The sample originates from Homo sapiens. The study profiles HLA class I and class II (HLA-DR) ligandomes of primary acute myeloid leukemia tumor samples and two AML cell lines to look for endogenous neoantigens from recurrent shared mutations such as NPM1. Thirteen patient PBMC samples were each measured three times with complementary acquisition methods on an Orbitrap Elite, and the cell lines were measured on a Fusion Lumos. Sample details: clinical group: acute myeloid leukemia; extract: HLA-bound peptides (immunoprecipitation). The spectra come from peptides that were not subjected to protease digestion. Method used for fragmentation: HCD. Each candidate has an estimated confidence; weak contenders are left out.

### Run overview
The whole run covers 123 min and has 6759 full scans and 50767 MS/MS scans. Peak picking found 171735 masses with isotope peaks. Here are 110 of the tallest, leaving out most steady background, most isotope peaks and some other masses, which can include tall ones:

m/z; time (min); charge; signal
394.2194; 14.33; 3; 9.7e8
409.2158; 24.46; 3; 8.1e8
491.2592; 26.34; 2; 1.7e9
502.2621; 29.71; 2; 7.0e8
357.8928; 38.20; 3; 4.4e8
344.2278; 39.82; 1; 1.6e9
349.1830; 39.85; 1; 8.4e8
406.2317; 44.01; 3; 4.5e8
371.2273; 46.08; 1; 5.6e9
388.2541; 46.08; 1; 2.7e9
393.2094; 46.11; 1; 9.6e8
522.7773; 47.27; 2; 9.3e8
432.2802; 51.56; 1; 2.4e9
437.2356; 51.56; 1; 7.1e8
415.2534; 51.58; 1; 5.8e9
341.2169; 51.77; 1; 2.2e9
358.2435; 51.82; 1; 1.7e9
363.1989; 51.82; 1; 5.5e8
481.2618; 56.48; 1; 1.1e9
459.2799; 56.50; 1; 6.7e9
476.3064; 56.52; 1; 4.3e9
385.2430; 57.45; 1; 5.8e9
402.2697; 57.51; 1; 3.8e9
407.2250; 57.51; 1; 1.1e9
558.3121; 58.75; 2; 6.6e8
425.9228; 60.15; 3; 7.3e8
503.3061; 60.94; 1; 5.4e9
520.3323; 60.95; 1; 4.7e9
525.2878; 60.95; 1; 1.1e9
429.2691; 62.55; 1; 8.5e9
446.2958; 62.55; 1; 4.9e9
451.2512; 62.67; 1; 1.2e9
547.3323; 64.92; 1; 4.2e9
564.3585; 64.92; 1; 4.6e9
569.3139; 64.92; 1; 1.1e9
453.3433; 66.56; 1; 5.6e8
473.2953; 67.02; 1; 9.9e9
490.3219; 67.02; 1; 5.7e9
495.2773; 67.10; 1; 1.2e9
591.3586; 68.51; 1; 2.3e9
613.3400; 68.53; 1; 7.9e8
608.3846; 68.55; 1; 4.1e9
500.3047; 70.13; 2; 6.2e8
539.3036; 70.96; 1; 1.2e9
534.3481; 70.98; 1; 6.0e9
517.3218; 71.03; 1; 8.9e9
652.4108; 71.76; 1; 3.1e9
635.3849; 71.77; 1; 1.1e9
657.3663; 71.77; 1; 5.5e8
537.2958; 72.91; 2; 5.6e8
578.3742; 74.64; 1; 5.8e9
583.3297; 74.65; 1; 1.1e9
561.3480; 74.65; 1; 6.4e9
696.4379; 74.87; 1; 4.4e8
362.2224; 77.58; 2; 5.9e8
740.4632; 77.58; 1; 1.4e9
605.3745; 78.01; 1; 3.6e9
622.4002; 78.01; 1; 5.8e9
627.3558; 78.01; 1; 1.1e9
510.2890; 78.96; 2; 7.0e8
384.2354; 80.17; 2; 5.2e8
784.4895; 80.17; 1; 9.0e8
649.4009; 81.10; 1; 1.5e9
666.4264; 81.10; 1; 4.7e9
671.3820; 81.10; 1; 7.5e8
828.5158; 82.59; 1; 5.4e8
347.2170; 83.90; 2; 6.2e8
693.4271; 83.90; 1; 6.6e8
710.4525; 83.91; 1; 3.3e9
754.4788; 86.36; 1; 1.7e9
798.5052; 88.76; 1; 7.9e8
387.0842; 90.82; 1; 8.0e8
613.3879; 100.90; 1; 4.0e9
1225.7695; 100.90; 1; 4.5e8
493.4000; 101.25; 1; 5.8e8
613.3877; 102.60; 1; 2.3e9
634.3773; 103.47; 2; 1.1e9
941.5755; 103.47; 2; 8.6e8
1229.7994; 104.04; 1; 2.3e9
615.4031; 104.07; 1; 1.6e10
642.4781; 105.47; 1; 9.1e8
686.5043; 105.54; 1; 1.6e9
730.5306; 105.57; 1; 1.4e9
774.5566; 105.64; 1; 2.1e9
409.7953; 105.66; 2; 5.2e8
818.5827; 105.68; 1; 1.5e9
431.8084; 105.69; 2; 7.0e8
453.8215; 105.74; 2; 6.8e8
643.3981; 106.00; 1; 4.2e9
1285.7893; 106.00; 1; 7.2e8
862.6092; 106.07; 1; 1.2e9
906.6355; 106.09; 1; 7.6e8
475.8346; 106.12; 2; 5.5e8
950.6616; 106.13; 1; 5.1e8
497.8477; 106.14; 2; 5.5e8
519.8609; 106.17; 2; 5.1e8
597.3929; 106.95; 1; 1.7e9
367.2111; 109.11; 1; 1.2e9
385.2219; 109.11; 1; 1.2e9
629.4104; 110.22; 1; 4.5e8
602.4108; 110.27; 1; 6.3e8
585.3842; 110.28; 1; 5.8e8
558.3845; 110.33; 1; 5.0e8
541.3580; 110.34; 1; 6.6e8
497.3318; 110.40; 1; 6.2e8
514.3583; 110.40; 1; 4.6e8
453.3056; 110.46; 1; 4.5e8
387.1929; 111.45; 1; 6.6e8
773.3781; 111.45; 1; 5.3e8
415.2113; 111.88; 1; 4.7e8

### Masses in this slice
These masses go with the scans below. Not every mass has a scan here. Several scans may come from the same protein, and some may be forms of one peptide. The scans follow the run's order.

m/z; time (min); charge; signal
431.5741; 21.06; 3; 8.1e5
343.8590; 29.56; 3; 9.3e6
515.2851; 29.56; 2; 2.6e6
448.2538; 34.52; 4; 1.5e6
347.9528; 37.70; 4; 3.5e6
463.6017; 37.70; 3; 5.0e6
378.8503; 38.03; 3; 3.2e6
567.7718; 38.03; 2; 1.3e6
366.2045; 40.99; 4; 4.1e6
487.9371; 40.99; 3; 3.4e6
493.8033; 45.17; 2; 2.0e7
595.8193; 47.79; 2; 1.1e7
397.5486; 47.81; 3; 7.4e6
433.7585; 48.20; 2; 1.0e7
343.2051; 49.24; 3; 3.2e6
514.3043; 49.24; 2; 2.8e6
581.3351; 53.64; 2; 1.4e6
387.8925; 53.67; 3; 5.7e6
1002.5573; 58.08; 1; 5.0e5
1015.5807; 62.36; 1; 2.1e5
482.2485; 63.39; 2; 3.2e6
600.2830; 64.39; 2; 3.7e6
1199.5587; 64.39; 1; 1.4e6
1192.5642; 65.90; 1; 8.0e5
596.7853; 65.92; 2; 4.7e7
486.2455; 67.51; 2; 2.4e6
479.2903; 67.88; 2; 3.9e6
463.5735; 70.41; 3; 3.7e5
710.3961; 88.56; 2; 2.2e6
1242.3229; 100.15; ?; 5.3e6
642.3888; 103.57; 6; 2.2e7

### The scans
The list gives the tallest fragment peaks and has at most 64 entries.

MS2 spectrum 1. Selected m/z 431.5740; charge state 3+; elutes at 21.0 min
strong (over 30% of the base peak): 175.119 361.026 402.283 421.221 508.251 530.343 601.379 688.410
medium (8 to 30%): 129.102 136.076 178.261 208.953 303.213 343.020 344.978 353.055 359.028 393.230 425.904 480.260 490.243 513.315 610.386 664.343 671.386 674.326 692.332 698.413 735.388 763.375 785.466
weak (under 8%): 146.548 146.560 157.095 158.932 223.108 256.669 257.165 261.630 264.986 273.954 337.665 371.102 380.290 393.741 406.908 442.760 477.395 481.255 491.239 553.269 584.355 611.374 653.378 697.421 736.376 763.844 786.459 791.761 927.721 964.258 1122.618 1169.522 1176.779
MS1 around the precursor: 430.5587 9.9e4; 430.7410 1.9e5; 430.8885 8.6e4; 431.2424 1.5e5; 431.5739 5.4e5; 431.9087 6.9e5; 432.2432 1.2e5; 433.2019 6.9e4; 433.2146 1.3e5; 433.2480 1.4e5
Plausible peptides: {"RTYSPSAQVKR": 0.99}
Protein: Ras and Rab interactor 1 (RIN1, Q13671)
Matched peaks: {"136.076": "imm(Y)", "175.119": "y1", "257.165": "y4-NH3^2", "303.213": "y2", "337.665": "b6-H2O^2", "393.230": "y7^2", "402.283": "y3", "421.221": "b3", "425.904": "precursor-NH3^3", "480.260": "a4", "490.243": "b4-H2O", "508.251": "b4", "513.315": "y4-NH3", "530.343": "y4", "584.355": "y5-NH3", "601.379": "y5", "664.343": "a6", "671.386": "y6-NH3", "674.326": "b6-H2O", "688.410": "y6", "692.332": "b6", "763.375": "b7", "785.466": "y7"}

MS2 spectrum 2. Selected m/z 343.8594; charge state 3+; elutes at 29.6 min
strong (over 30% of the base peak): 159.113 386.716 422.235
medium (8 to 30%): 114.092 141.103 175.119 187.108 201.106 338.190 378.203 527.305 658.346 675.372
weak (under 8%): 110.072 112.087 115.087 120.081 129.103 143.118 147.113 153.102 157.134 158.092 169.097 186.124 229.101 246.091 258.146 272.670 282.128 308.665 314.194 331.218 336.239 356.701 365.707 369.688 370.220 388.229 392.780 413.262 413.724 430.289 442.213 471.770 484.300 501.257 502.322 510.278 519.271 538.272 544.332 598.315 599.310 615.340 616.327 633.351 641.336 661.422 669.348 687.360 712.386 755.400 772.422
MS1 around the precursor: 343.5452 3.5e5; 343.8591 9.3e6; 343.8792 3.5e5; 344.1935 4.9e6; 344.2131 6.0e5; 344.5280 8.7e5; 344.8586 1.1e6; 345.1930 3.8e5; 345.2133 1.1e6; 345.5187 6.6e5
Plausible peptides: {"SVAPMNVRR": 0.99}
Protein: Kelch-like protein 12 (KLHL12, Q53G59)
Matched peaks: {"112.087": "imm(R-NH3)", "158.092": "y1-NH3", "159.113": "a2", "169.097": "b2-H2O", "175.119": "y1", "187.108": "b2", "201.106": "internal-PM-CO", "229.101": "internal-PM", "246.091": "internal-MN", "258.146": "b3", "272.670": "y4^2", "314.194": "y2-NH3", "331.218": "y2", "338.190": "y5^2", "370.220": "internal-NVR", "378.203": "y6-NH3^2", "386.716": "y6^2", "413.262": "y3-NH3", "413.724": "y7-NH3^2", "422.235": "y7^2", "430.289": "y3", "442.213": "internal-PMNV", "471.770": "y8^2", "501.257": "internal-MNVR", "527.305": "y4-NH3", "544.332": "y4", "598.315": "internal-PMNVR", "658.346": "y5-NH3", "675.372": "y5", "755.400": "y6-NH3", "772.422": "y6"}

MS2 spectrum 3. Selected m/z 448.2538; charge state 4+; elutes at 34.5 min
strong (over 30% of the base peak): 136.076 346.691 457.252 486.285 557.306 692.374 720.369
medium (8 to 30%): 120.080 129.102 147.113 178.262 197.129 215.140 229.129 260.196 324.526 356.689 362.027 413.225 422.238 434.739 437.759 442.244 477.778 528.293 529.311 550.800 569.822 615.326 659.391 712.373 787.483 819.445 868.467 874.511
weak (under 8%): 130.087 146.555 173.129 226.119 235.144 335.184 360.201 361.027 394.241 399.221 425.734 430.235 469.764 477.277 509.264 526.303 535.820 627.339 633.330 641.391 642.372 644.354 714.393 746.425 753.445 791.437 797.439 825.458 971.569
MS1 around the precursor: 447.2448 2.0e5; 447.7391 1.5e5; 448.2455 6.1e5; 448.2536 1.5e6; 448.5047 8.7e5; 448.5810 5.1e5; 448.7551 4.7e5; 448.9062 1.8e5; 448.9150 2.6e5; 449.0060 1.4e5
Plausible peptides: {"SLREAYVPSKQRDLK": 0.99}
Protein: Coronin-1B (CORO1B, Q9BR76)
Matched peaks: {"129.102": "y1-H2O", "130.087": "y1-NH3", "136.076": "imm(Y)", "147.113": "y1", "173.129": "a2", "197.129": "internal-VP", "260.196": "y2", "324.526": "y8^3", "394.241": "y6^2", "437.759": "y7^2", "477.277": "y8-H2O^2", "477.778": "y8-NH3^2", "486.285": "y8^2", "528.293": "internal-KQRD", "529.311": "a5", "535.820": "y9^2", "557.306": "b5", "644.354": "y11-NH3^2", "659.391": "y5", "692.374": "a6", "712.373": "internal-PSKQRD", "720.369": "b6", "787.483": "y6", "791.437": "a7", "819.445": "b7", "874.511": "y7", "971.569": "y8"}

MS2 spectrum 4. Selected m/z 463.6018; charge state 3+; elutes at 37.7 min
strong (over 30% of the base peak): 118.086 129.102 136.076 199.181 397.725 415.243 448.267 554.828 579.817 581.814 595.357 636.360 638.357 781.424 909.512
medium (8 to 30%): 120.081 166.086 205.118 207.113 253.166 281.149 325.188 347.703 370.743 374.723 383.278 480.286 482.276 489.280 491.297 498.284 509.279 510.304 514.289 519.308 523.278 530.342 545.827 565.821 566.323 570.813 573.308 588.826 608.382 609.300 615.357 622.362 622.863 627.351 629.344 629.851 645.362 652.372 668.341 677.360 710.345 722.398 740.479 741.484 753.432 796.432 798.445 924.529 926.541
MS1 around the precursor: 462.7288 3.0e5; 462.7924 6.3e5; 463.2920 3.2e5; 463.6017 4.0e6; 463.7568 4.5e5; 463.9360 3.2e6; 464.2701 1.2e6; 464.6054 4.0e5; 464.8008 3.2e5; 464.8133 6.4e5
Plausible peptides: {"LIRPDGEKKAYV": 0.99}
Protein: Large ribosomal subunit protein uL23 (RPL23A, P62750)
Matched peaks: {"118.086": "y1", "136.076": "imm(Y)", "199.181": "a2", "281.149": "y2", "383.278": "b3", "397.725": "y7^2", "480.286": "y4", "482.276": "internal-IRPD", "491.297": "internal-KKAY", "510.304": "b9-H2O^2", "519.308": "b9^2", "545.827": "b10-H2O^2", "554.828": "b10^2", "573.308": "y10-NH3^2", "581.814": "y10^2", "595.357": "b5", "608.382": "y5", "627.351": "b11-H2O^2", "629.344": "y11-H2O^2", "629.851": "y11-NH3^2", "636.360": "b11^2", "638.357": "y11^2", "652.372": "b6", "781.424": "b7", "909.512": "b8"}

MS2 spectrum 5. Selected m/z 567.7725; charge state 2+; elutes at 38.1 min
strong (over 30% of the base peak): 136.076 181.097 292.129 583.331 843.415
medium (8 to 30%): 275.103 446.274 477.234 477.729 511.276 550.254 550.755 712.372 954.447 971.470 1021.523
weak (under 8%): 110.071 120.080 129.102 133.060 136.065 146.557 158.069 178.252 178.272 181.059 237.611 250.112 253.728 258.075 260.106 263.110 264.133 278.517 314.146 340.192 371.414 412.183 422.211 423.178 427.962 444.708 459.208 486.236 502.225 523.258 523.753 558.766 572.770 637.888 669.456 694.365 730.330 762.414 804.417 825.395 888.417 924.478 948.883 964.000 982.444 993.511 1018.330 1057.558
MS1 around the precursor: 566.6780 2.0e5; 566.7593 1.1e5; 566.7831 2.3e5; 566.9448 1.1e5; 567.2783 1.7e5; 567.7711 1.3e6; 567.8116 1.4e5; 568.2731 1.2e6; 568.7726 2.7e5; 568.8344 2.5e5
Plausible peptides: {"YQMEHRASL": 0.99}
Protein: NCK-interacting protein with SH3 domain (NCKIPSD, Q9NZQ3)
Matched peaks: {"110.071": "imm(H)", "136.076": "imm(Y)", "260.106": "internal-QM", "264.133": "a2", "275.103": "b2-NH3", "292.129": "b2", "422.211": "y7^2", "446.274": "y4", "477.234": "y8-H2O^2", "477.729": "y8-NH3^2", "486.236": "y8^2", "502.225": "b8^2", "558.766": "precursor-H2O^2", "583.331": "y5", "694.365": "y6-H2O", "712.372": "y6", "843.415": "y7", "954.447": "y8-NH3", "971.470": "y8"}

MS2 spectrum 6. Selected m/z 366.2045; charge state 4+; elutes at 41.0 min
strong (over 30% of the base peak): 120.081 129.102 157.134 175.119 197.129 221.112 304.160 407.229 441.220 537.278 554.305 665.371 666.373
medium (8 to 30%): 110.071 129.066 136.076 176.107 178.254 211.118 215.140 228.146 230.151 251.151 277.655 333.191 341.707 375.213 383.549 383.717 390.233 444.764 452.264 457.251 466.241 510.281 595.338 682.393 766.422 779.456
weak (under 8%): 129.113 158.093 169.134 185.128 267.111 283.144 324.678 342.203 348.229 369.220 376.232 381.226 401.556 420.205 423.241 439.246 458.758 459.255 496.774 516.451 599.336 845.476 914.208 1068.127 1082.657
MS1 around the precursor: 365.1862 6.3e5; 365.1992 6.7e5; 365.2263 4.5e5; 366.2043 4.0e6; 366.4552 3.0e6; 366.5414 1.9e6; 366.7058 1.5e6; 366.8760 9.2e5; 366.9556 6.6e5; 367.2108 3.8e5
Plausible peptides: {"EIARFYKLHER": 0.99}
Protein: Coronin-1B (CORO1B, Q9BR76) (or a close relative)
Matched peaks: {"110.071": "imm(H)", "120.081": "imm(F)", "129.113": "imm(R)", "136.076": "imm(Y)", "157.134": "internal-IA-CO", "158.093": "y1-NH3", "175.119": "y1", "185.128": "internal-IA", "215.140": "a2", "221.112": "y3^2", "228.146": "internal-AR", "251.151": "internal-LH", "267.111": "internal-HE", "277.655": "y4^2", "304.160": "y2", "333.191": "y5-NH3^2", "341.707": "y5^2", "375.213": "internal-ARF", "383.549": "y8^3", "407.229": "y9^3", "423.241": "y6^2", "441.220": "y3", "452.264": "b4-H2O", "496.774": "y7^2", "537.278": "y4-NH3", "554.305": "y4", "595.338": "internal-RFYK", "599.336": "b5-H2O", "665.371": "y5-NH3", "682.393": "y5", "845.476": "y6"}

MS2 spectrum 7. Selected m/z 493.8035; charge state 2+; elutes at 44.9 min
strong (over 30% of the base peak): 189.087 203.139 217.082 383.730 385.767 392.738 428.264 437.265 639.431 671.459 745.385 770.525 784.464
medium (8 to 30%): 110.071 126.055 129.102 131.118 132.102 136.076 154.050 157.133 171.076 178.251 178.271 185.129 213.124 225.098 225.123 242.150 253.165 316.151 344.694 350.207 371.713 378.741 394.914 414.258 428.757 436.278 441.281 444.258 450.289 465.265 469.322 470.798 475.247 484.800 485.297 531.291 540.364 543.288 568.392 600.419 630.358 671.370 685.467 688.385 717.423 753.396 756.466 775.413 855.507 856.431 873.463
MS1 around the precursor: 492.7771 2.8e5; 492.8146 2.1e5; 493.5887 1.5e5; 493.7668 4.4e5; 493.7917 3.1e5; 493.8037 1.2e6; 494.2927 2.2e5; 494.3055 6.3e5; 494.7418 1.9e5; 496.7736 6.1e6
Plausible peptides: {"SEVARKLAL": 0.99}
Protein: Upstream-binding protein 1 (UBP1, Q9NZI7)
Matched peaks: {"132.102": "y1", "185.129": "y2-H2O", "189.087": "a2", "203.139": "y2", "217.082": "b2", "316.151": "b3", "383.730": "b7-H2O^2", "385.767": "y7^2", "392.738": "b7^2", "441.281": "y8-H2O^2", "450.289": "y8^2", "469.322": "internal-ARKL", "484.800": "precursor-H2O^2", "485.297": "precursor-H2O^2 M+1", "543.288": "b5", "600.419": "y5", "671.459": "y6", "770.525": "y7", "784.464": "b7", "855.507": "b8"}

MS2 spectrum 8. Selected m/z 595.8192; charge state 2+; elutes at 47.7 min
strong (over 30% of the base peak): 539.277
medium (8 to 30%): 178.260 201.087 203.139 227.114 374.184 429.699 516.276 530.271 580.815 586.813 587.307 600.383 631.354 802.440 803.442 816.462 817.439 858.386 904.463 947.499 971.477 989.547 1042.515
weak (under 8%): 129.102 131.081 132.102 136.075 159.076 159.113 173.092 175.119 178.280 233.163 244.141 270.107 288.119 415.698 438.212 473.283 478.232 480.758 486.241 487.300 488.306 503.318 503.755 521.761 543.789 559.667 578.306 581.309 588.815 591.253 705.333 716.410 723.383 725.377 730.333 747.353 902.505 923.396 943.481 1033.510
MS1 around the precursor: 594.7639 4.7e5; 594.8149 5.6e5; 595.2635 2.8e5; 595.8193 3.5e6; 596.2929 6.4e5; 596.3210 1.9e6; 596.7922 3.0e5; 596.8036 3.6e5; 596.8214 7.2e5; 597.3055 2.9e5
Plausible peptides: {"SRMSERQLAL": 0.99}
Protein: Coronin-1B (CORO1B, Q9BR76) (or a close relative)
Matched peaks: {"132.102": "y1", "203.139": "y2", "227.114": "b2-NH3", "244.141": "b2", "374.184": "b6^2", "429.699": "b7-NH3^2", "438.212": "b7^2", "486.241": "b8-NH3^2", "521.761": "b9-NH3^2", "530.271": "b9^2", "543.789": "y9-NH3^2", "586.813": "precursor-H2O^2", "587.307": "precursor-NH3^2", "591.253": "b5", "600.383": "y5", "730.333": "b6-NH3", "747.353": "b6", "816.462": "y7", "858.386": "b7-NH3", "947.499": "y8", "971.477": "b8-NH3", "1042.515": "b9-NH3"}

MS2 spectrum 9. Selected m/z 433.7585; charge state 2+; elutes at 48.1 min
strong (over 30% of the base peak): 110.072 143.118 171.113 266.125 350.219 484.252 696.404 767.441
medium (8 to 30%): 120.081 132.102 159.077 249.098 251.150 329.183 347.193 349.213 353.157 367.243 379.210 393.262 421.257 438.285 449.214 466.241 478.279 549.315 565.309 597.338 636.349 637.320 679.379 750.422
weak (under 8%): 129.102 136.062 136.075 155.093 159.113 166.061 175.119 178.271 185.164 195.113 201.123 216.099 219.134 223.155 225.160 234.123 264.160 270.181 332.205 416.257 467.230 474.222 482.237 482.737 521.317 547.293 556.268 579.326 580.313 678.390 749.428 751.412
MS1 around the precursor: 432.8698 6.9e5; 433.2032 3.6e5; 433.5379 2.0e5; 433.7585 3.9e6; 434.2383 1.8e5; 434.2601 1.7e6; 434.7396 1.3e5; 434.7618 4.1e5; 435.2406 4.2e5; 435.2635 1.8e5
Plausible peptides: {"VAVIHQSL": 0.99}
Protein: Protein CNPPD1 (CNPPD1, Q9BV87)
Matched peaks: {"110.072": "imm(H)", "132.102": "y1", "143.118": "a2", "171.113": "b2", "201.123": "y2-H2O", "216.099": "internal-QS", "219.134": "y2", "223.155": "internal-IH-CO", "251.150": "internal-IH", "266.125": "internal-HQ", "270.181": "b3", "329.183": "y3-H2O", "347.193": "y3", "350.219": "internal-VIH", "353.157": "internal-HQS", "379.210": "internal-IHQ", "421.257": "internal-AVIH", "466.241": "y4-H2O", "467.230": "y4-NH3", "478.279": "internal-VIHQ", "484.252": "y4", "579.326": "y5-H2O", "580.313": "y5-NH3", "597.338": "y5", "678.390": "y6-H2O", "679.379": "y6-NH3", "696.404": "y6", "749.428": "y7-H2O", "750.422": "y7-NH3", "767.441": "y7"}

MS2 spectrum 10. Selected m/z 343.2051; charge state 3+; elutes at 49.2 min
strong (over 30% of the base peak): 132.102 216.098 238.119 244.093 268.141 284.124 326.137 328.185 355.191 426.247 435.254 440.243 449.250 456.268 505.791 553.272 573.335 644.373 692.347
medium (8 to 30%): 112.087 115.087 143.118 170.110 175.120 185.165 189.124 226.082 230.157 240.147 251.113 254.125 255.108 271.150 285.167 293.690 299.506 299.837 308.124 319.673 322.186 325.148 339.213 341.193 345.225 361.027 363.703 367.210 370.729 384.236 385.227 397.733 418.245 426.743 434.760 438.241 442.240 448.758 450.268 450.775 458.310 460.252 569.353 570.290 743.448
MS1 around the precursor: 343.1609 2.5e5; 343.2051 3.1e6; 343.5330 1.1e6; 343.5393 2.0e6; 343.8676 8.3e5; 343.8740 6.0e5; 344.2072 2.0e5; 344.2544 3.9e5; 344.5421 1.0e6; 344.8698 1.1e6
Plausible peptides: {"QRVADRLGL": 0.99}
Protein: Ribose-phosphate pyrophosphokinase 2 (PRPS2, P11908)
Matched peaks: {"112.087": "imm(R-NH3)", "132.102": "y1", "189.124": "y2", "268.141": "b2-NH3", "285.167": "b2", "355.191": "b6-NH3^2", "363.703": "b6^2", "367.210": "b3-NH3", "384.236": "b3", "438.241": "b4-NH3", "440.243": "b8-NH3^2", "442.240": "internal-RVAD", "448.758": "b8^2", "458.310": "y4", "553.272": "b5-NH3", "573.335": "y5", "644.373": "y6", "743.448": "y7"}

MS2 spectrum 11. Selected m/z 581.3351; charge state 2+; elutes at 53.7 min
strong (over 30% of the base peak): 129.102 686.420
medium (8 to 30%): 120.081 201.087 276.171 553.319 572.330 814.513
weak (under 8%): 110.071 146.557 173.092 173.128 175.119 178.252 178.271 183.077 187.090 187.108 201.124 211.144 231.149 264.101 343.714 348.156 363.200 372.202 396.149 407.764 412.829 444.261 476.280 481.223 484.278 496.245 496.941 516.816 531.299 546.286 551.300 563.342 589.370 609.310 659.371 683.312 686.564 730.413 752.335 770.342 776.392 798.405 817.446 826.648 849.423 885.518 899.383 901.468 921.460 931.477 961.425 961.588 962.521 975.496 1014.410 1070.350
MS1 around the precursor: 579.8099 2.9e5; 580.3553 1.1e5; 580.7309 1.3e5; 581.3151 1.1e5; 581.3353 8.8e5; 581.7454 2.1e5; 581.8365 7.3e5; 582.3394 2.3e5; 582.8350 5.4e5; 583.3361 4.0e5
Plausible peptides: {"EAFKPILSTR": 0.99}
Protein: Proteasome assembly chaperone 1 (PSMG1, O95456)
Matched peaks: {"120.081": "imm(F)", "173.092": "a2", "173.128": "internal-LS-CO", "175.119": "y1", "183.077": "b2-H2O", "201.087": "b2", "201.124": "internal-LS", "211.144": "internal-PI", "276.171": "y2", "343.714": "y6^2", "348.156": "b3", "363.200": "y3", "407.764": "y7^2", "444.261": "internal-AFKP", "476.280": "y4", "516.816": "y9^2", "572.330": "precursor-H2O^2", "589.370": "y5", "686.420": "y6", "814.513": "y7", "961.588": "y8"}

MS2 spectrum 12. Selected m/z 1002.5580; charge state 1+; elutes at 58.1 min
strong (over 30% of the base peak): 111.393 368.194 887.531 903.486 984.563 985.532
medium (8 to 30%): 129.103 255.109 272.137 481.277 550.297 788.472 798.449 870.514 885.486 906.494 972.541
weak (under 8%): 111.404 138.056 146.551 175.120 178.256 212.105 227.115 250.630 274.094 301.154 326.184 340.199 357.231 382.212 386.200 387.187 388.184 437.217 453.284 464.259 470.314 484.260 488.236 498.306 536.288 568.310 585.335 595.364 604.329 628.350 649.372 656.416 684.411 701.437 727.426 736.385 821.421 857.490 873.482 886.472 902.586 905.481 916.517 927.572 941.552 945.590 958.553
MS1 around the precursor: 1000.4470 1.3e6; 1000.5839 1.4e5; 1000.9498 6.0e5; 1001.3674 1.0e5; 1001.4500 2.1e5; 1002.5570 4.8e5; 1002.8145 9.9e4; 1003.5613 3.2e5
Plausible peptides: {"DRIISVNSV": 0.50, "DRLISVNSV": 0.50}
I/L variants: identical fragment masses.
Protein: Disks large homolog 1 (DLG1, Q12959) (or a close relative)
Matched peaks (best match): {"272.137": "b2", "301.154": "y3-H2O", "357.231": "a3", "388.184": "internal-SVNS", "470.314": "a4", "481.277": "b4-NH3", "488.236": "y5-NH3", "498.306": "b4", "568.310": "b5-NH3", "585.335": "b5", "656.416": "a6", "684.411": "b6", "798.449": "b7", "857.490": "a8", "870.514": "y8-NH3", "885.486": "b8", "887.531": "y8", "984.563": "precursor-H2O", "985.532": "precursor-NH3"}

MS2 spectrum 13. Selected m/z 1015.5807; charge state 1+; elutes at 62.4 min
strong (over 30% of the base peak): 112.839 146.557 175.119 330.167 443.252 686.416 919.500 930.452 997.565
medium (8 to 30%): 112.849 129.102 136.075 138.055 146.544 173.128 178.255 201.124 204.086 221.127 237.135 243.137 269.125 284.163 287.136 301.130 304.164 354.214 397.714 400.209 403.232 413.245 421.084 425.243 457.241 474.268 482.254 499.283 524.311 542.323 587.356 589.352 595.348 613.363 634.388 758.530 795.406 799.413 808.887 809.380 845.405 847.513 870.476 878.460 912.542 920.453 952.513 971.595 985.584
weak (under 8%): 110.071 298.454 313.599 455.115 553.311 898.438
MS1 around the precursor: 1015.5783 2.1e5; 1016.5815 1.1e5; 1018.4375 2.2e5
Plausible peptides: {"SIELVAVER": 0.99}
Protein: Transmembrane protein 131 (TMEM131, Q92545)
Matched peaks: {"173.128": "a2", "175.119": "y1", "201.124": "b2", "304.164": "y2", "330.167": "b3", "403.232": "y3", "425.243": "b4-H2O", "443.252": "b4", "457.241": "y4-NH3", "474.268": "y4", "524.311": "b5-H2O", "542.323": "b5", "595.348": "b6-H2O", "613.363": "b6", "686.416": "y6", "997.565": "precursor-H2O"}

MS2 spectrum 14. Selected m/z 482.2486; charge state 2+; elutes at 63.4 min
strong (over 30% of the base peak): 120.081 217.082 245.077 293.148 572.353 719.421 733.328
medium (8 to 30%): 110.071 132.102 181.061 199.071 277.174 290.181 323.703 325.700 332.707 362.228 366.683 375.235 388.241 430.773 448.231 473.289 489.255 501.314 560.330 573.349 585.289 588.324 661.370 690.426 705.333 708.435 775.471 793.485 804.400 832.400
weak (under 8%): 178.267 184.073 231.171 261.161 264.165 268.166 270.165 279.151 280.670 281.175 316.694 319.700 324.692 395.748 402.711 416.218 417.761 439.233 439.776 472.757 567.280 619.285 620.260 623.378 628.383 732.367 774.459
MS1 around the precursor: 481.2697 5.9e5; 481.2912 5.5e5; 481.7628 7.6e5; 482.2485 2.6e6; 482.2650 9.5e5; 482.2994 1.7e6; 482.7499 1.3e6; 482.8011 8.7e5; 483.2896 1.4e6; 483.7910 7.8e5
Plausible peptides: {"DEFARNVL": 0.99}
Protein: 2-5A-dependent ribonuclease (RNASEL, Q05823)
Matched peaks: {"120.081": "imm(F)", "132.102": "y1", "217.082": "a2", "231.171": "y2", "245.077": "b2", "416.218": "y7-NH3^2", "489.255": "internal-FARN", "501.314": "y4", "572.353": "y5", "619.285": "b5", "705.333": "a6", "719.421": "y6", "733.328": "b6", "804.400": "a7", "832.400": "b7"}

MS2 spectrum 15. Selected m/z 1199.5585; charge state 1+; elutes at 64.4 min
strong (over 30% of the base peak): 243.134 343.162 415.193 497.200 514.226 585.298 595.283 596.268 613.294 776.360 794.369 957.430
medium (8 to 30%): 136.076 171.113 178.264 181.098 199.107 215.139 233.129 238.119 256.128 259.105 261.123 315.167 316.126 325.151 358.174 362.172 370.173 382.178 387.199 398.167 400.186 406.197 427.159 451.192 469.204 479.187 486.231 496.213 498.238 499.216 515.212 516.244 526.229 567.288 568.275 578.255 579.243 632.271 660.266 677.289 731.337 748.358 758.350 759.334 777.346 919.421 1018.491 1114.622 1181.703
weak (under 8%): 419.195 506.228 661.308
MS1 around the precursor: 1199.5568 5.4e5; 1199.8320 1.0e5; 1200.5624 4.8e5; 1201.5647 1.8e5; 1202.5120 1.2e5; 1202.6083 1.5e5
Plausible peptides: {"IEYPTGSGNVY": 0.99}
Protein: Probable E3 ubiquitin-protein ligase IRF2BPL (IRF2BPL, Q9H1B7)
Matched peaks: {"136.076": "imm(Y)", "215.139": "a2", "238.119": "internal-PTG-H2O", "243.134": "b2", "256.128": "internal-PTG", "259.105": "internal-SGN", "316.126": "internal-GSGN", "343.162": "internal-PTGS", "358.174": "internal-SGNV", "362.172": "internal-YPT", "400.186": "internal-PTGSG", "406.197": "b3", "419.195": "internal-YPTG", "514.226": "internal-PTGSGN", "578.255": "y6-H2O", "579.243": "y6-NH3", "596.268": "y6", "748.358": "b7", "776.360": "y8-H2O", "777.346": "y8-NH3", "794.369": "y8", "919.421": "b9", "957.430": "y9", "1018.491": "b10"}

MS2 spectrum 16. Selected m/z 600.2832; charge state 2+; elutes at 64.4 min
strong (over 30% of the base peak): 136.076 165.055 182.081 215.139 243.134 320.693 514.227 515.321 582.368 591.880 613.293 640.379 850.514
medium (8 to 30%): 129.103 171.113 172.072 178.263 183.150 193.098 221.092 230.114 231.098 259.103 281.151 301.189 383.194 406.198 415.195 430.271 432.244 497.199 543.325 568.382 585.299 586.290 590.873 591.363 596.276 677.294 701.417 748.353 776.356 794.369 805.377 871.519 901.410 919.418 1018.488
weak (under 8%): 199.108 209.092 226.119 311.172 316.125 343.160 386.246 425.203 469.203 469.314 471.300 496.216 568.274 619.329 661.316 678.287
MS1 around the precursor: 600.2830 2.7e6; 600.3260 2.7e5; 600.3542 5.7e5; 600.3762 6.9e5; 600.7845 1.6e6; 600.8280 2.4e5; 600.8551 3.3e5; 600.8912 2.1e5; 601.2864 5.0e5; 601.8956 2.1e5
The same neutral mass as scan 15, at another charge and at about the same time. The peaks in common include scan 15's b2, b3, b7, b9, b10 and y8.
Plausible peptides: {"IEYPTGSGNVY": 0.99}
Protein: Probable E3 ubiquitin-protein ligase IRF2BPL (IRF2BPL, Q9H1B7)
Matched peaks: {"136.076": "imm(Y)", "182.081": "y1", "215.139": "a2", "243.134": "b2", "259.103": "internal-SGN", "281.151": "y2", "316.125": "internal-GSGN", "343.160": "internal-PTGS", "406.198": "b3", "514.227": "internal-PTGSGN", "586.290": "b5-H2O", "661.316": "b6", "748.353": "b7", "776.356": "y8-H2O", "794.369": "y8", "805.377": "b8", "901.410": "b9-H2O", "919.418": "b9", "1018.488": "b10"}

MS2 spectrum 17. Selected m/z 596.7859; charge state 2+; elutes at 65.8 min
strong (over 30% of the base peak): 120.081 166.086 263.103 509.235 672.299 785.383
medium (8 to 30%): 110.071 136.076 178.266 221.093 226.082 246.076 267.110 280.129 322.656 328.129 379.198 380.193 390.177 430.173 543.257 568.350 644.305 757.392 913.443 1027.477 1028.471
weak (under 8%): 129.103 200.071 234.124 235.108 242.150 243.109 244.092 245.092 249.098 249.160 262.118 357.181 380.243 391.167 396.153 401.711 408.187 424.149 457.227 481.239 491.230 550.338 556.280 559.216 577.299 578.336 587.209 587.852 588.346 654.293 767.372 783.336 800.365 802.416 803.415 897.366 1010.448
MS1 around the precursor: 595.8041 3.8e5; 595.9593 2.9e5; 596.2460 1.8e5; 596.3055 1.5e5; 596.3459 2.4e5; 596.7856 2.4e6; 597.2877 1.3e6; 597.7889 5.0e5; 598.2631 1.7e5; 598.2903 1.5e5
Plausible peptides: {"LEHEYIQNF": 0.99}
Protein: Microtubule-associated protein RP/EB family member 1 (MAPRE1, Q15691)
Matched peaks: {"110.071": "imm(H)", "120.081": "imm(F)", "136.076": "imm(Y)", "166.086": "y1", "242.150": "internal-IQ", "243.109": "internal-QN", "249.098": "internal-EH-H2O", "262.118": "y2-H2O", "263.103": "y2-NH3", "267.110": "internal-EH", "280.129": "y2", "380.193": "b3", "390.177": "y3-H2O", "396.153": "internal-EHE", "408.187": "y3", "430.173": "internal-HEY", "457.227": "b7^2", "481.239": "a4", "491.230": "b4-H2O", "509.235": "b4", "543.257": "internal-HEYI", "559.216": "internal-EHEY", "644.305": "a5", "654.293": "b5-H2O", "672.299": "b5", "757.392": "a6", "767.372": "b6-H2O", "785.383": "b6", "913.443": "b7", "1027.477": "b8"}

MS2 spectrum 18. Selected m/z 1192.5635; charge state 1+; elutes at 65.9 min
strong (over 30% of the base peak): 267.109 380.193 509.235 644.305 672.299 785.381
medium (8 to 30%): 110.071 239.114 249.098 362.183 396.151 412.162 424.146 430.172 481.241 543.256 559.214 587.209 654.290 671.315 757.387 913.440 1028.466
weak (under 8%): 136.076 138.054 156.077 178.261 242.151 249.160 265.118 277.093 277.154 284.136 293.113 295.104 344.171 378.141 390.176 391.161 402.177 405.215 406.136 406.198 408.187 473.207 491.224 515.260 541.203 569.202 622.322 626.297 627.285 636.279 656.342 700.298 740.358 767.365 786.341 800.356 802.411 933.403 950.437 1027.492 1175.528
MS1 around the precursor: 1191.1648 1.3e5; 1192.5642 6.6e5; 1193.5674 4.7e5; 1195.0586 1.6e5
Same neutral mass as scan 17, in a different charge state and at about the same time. Shared peaks include scan 17's b3, b4, b5, b6, b7, b8 and y3.
Plausible peptides: {"LEHEYIQNF": 0.99}
Protein: Microtubule-associated protein RP/EB family member 1 (MAPRE1, Q15691)
Matched peaks: {"110.071": "imm(H)", "136.076": "imm(Y)", "239.114": "internal-EH-CO", "242.151": "internal-IQ", "249.098": "internal-EH-H2O", "249.160": "internal-YI-CO", "265.118": "internal-EY-CO", "267.109": "internal-EH", "277.154": "internal-YI", "293.113": "internal-EY", "378.141": "internal-EHE-H2O", "380.193": "b3", "390.176": "y3-H2O", "396.151": "internal-EHE", "405.215": "internal-YIQ", "406.198": "internal-EYI", "408.187": "y3", "412.162": "internal-HEY-H2O", "430.172": "internal-HEY", "481.241": "a4", "491.224": "b4-H2O", "509.235": "b4", "543.256": "internal-HEYI", "559.214": "internal-EHEY", "644.305": "a5", "654.290": "b5-H2O", "672.299": "b5", "757.387": "a6", "785.381": "b6", "913.440": "b7", "933.403": "y7-NH3", "950.437": "y7", "1027.492": "b8", "1175.528": "precursor-NH3"}

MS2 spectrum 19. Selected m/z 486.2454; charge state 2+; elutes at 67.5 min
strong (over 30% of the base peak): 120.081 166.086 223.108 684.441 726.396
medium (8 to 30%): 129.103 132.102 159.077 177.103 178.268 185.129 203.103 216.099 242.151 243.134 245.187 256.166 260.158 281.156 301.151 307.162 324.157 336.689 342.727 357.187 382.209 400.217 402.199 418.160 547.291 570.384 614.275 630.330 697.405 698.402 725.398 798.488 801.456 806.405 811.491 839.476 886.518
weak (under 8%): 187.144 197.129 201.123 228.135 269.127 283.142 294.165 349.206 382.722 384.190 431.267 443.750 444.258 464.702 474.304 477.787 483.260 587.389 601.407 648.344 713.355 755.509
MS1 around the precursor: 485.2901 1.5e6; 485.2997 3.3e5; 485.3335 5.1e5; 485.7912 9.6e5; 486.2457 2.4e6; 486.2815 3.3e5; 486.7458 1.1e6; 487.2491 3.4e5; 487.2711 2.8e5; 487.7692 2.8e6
Plausible peptides: {"DGKVFTTGF": 0.99}
Protein: Coronin-1B (CORO1B, Q9BR76)
Matched peaks: {"120.081": "imm(F)", "166.086": "y1", "223.108": "y2", "283.142": "b3-H2O", "301.151": "b3", "324.157": "y3", "382.209": "b4-H2O", "400.217": "b4", "547.291": "b5", "630.330": "b6-H2O", "648.344": "b6", "806.405": "b8"}

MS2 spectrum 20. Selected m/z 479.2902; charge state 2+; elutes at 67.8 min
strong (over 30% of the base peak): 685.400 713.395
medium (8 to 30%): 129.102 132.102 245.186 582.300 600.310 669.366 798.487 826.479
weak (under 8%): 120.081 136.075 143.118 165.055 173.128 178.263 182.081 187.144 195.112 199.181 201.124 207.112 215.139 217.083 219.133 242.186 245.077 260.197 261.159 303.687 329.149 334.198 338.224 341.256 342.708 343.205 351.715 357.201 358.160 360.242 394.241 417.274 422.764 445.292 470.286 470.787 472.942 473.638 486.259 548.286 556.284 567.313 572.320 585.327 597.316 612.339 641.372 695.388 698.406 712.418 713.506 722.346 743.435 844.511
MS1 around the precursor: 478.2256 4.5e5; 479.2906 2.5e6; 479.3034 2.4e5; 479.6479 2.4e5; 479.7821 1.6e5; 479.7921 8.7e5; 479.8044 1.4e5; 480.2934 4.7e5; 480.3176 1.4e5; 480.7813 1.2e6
Plausible peptides: {"DEIKRAIL": 0.75}
Protein: Disheveled-associated activator of morphogenesis 1 (DAAM1, Q9Y4D1), if the peptide is right
Matched peaks: {"132.102": "y1", "217.083": "a2", "242.186": "internal-IK", "245.077": "b2", "245.186": "y2", "357.201": "b6^2", "358.160": "b3", "470.286": "precursor-H2O^2", "486.259": "b4", "685.400": "a6", "695.388": "b6-H2O", "713.395": "b6", "713.506": "y6", "798.487": "a7", "826.479": "b7"}

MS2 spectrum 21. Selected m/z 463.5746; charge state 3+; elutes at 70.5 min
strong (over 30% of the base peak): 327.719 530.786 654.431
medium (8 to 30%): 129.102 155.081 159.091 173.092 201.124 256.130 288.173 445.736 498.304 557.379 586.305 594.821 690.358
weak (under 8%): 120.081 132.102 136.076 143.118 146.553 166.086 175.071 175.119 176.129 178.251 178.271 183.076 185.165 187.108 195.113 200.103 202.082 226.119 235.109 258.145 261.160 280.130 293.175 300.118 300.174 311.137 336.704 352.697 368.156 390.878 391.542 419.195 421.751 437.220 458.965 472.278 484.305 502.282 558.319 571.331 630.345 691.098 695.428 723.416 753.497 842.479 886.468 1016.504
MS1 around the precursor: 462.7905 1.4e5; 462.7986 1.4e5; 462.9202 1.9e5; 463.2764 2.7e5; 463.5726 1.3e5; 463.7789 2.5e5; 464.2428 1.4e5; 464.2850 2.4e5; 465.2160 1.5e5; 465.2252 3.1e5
Plausible peptides: {"EAQGIWEPFRR": 0.99}
Protein: Transmembrane protein 131 (TMEM131, Q92545)
Matched peaks: {"120.081": "imm(F)", "159.091": "imm(W)", "173.092": "a2", "175.119": "y1", "183.076": "b2-H2O", "288.173": "y4^2", "311.137": "b3-H2O", "352.697": "y5^2", "368.156": "b4-H2O", "437.220": "y6-NH3^2", "445.736": "y6^2", "502.282": "y7^2", "530.786": "y8^2", "558.319": "y4-NH3", "586.305": "y9-NH3^2", "594.821": "y9^2", "630.345": "y10^2"}

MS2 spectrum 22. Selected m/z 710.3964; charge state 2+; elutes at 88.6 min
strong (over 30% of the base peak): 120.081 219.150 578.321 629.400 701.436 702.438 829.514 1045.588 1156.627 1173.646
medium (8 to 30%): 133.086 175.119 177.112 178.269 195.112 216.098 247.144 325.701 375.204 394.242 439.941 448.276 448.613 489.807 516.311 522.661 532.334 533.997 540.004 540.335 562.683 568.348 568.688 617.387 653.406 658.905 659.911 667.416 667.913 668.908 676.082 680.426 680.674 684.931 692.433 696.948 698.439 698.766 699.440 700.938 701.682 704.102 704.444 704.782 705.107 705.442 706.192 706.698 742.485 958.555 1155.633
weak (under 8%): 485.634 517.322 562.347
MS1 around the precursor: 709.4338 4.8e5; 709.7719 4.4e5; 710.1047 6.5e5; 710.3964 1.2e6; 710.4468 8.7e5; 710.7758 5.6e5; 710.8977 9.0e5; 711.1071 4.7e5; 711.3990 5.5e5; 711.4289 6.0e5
Plausible peptides: {"FVQSESIIEVLR": 0.99}
Protein: Transmembrane protein 131 (TMEM131, Q92545)
Matched peaks: {"120.081": "imm(F)", "175.119": "y1", "216.098": "internal-QS", "219.150": "a2", "247.144": "b2", "375.204": "b3", "516.311": "y4", "578.321": "y10-H2O^2", "629.400": "y5", "742.485": "y6", "829.514": "y7", "958.555": "y8", "1045.588": "y9", "1155.633": "y10-H2O", "1156.627": "y10-NH3", "1173.646": "y10"}

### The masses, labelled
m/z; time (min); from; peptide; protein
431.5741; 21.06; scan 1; RTYSPSAQVKR; RIN1
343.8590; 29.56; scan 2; SVAPMNVRR; KLHL12
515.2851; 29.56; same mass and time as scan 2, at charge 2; SVAPMNVRR; KLHL12
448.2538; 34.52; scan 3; SLREAYVPSKQRDLK; CORO1B
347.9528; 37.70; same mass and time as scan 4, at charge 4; LIRPDGEKKAYV; RPL23A
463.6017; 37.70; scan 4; LIRPDGEKKAYV; RPL23A
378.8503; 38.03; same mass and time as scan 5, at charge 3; YQMEHRASL; NCKIPSD
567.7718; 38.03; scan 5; YQMEHRASL; NCKIPSD
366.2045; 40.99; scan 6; EIARFYKLHER; CORO1B (or a close relative)
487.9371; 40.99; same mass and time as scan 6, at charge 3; EIARFYKLHER; CORO1B (or a close relative)
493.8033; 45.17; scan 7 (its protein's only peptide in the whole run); SEVARKLAL; UBP1 (rests on one peptide)
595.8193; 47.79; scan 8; SRMSERQLAL; CORO1B (or a close relative)
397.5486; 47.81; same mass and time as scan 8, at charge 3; SRMSERQLAL; CORO1B (or a close relative)
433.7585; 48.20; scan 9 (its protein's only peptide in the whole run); VAVIHQSL; CNPPD1 (rests on one peptide)
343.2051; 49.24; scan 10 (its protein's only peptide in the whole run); QRVADRLGL; PRPS2 (rests on one peptide)
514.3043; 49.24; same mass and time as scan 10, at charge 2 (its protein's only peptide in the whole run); QRVADRLGL; PRPS2 (rests on one peptide)
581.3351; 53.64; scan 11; EAFKPILSTR; PSMG1
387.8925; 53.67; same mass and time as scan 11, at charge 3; EAFKPILSTR; PSMG1
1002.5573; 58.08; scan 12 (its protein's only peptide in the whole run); DRIISVNSV (I or L uncertain); DLG1 (or a close relative) (rests on one peptide)
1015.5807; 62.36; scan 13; SIELVAVER; TMEM131
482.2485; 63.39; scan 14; DEFARNVL; RNASEL
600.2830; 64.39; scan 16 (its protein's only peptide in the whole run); IEYPTGSGNVY; IRF2BPL (rests on one peptide)
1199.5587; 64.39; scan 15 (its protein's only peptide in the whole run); IEYPTGSGNVY; IRF2BPL (rests on one peptide)
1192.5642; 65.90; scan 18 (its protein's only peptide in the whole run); LEHEYIQNF; MAPRE1 (rests on one peptide)
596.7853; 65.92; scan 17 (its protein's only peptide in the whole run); LEHEYIQNF; MAPRE1 (rests on one peptide)
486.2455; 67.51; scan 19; DGKVFTTGF; CORO1B
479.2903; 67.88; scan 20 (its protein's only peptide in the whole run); DEIKRAIL (uncertain); DAAM1, if the peptide is right (rests on one peptide)
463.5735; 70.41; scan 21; EAQGIWEPFRR; TMEM131
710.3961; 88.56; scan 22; FVQSESIIEVLR; TMEM131
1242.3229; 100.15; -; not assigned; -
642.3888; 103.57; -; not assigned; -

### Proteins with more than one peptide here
- Scans 3, 6, 8 and 19: 4 peptides of Coronin-1B (CORO1B, Q9BR76). These scans cover residues 231-249, 333-343 and 391-405 of its 489 residues. 2 of the peptides could also come from a close relative.
- Scans 13, 21 and 22: 3 peptides of Transmembrane protein 131 (TMEM131, Q92545). These scans cover residues 64-75, 590-598 and 1142-1152 of its 1883 residues.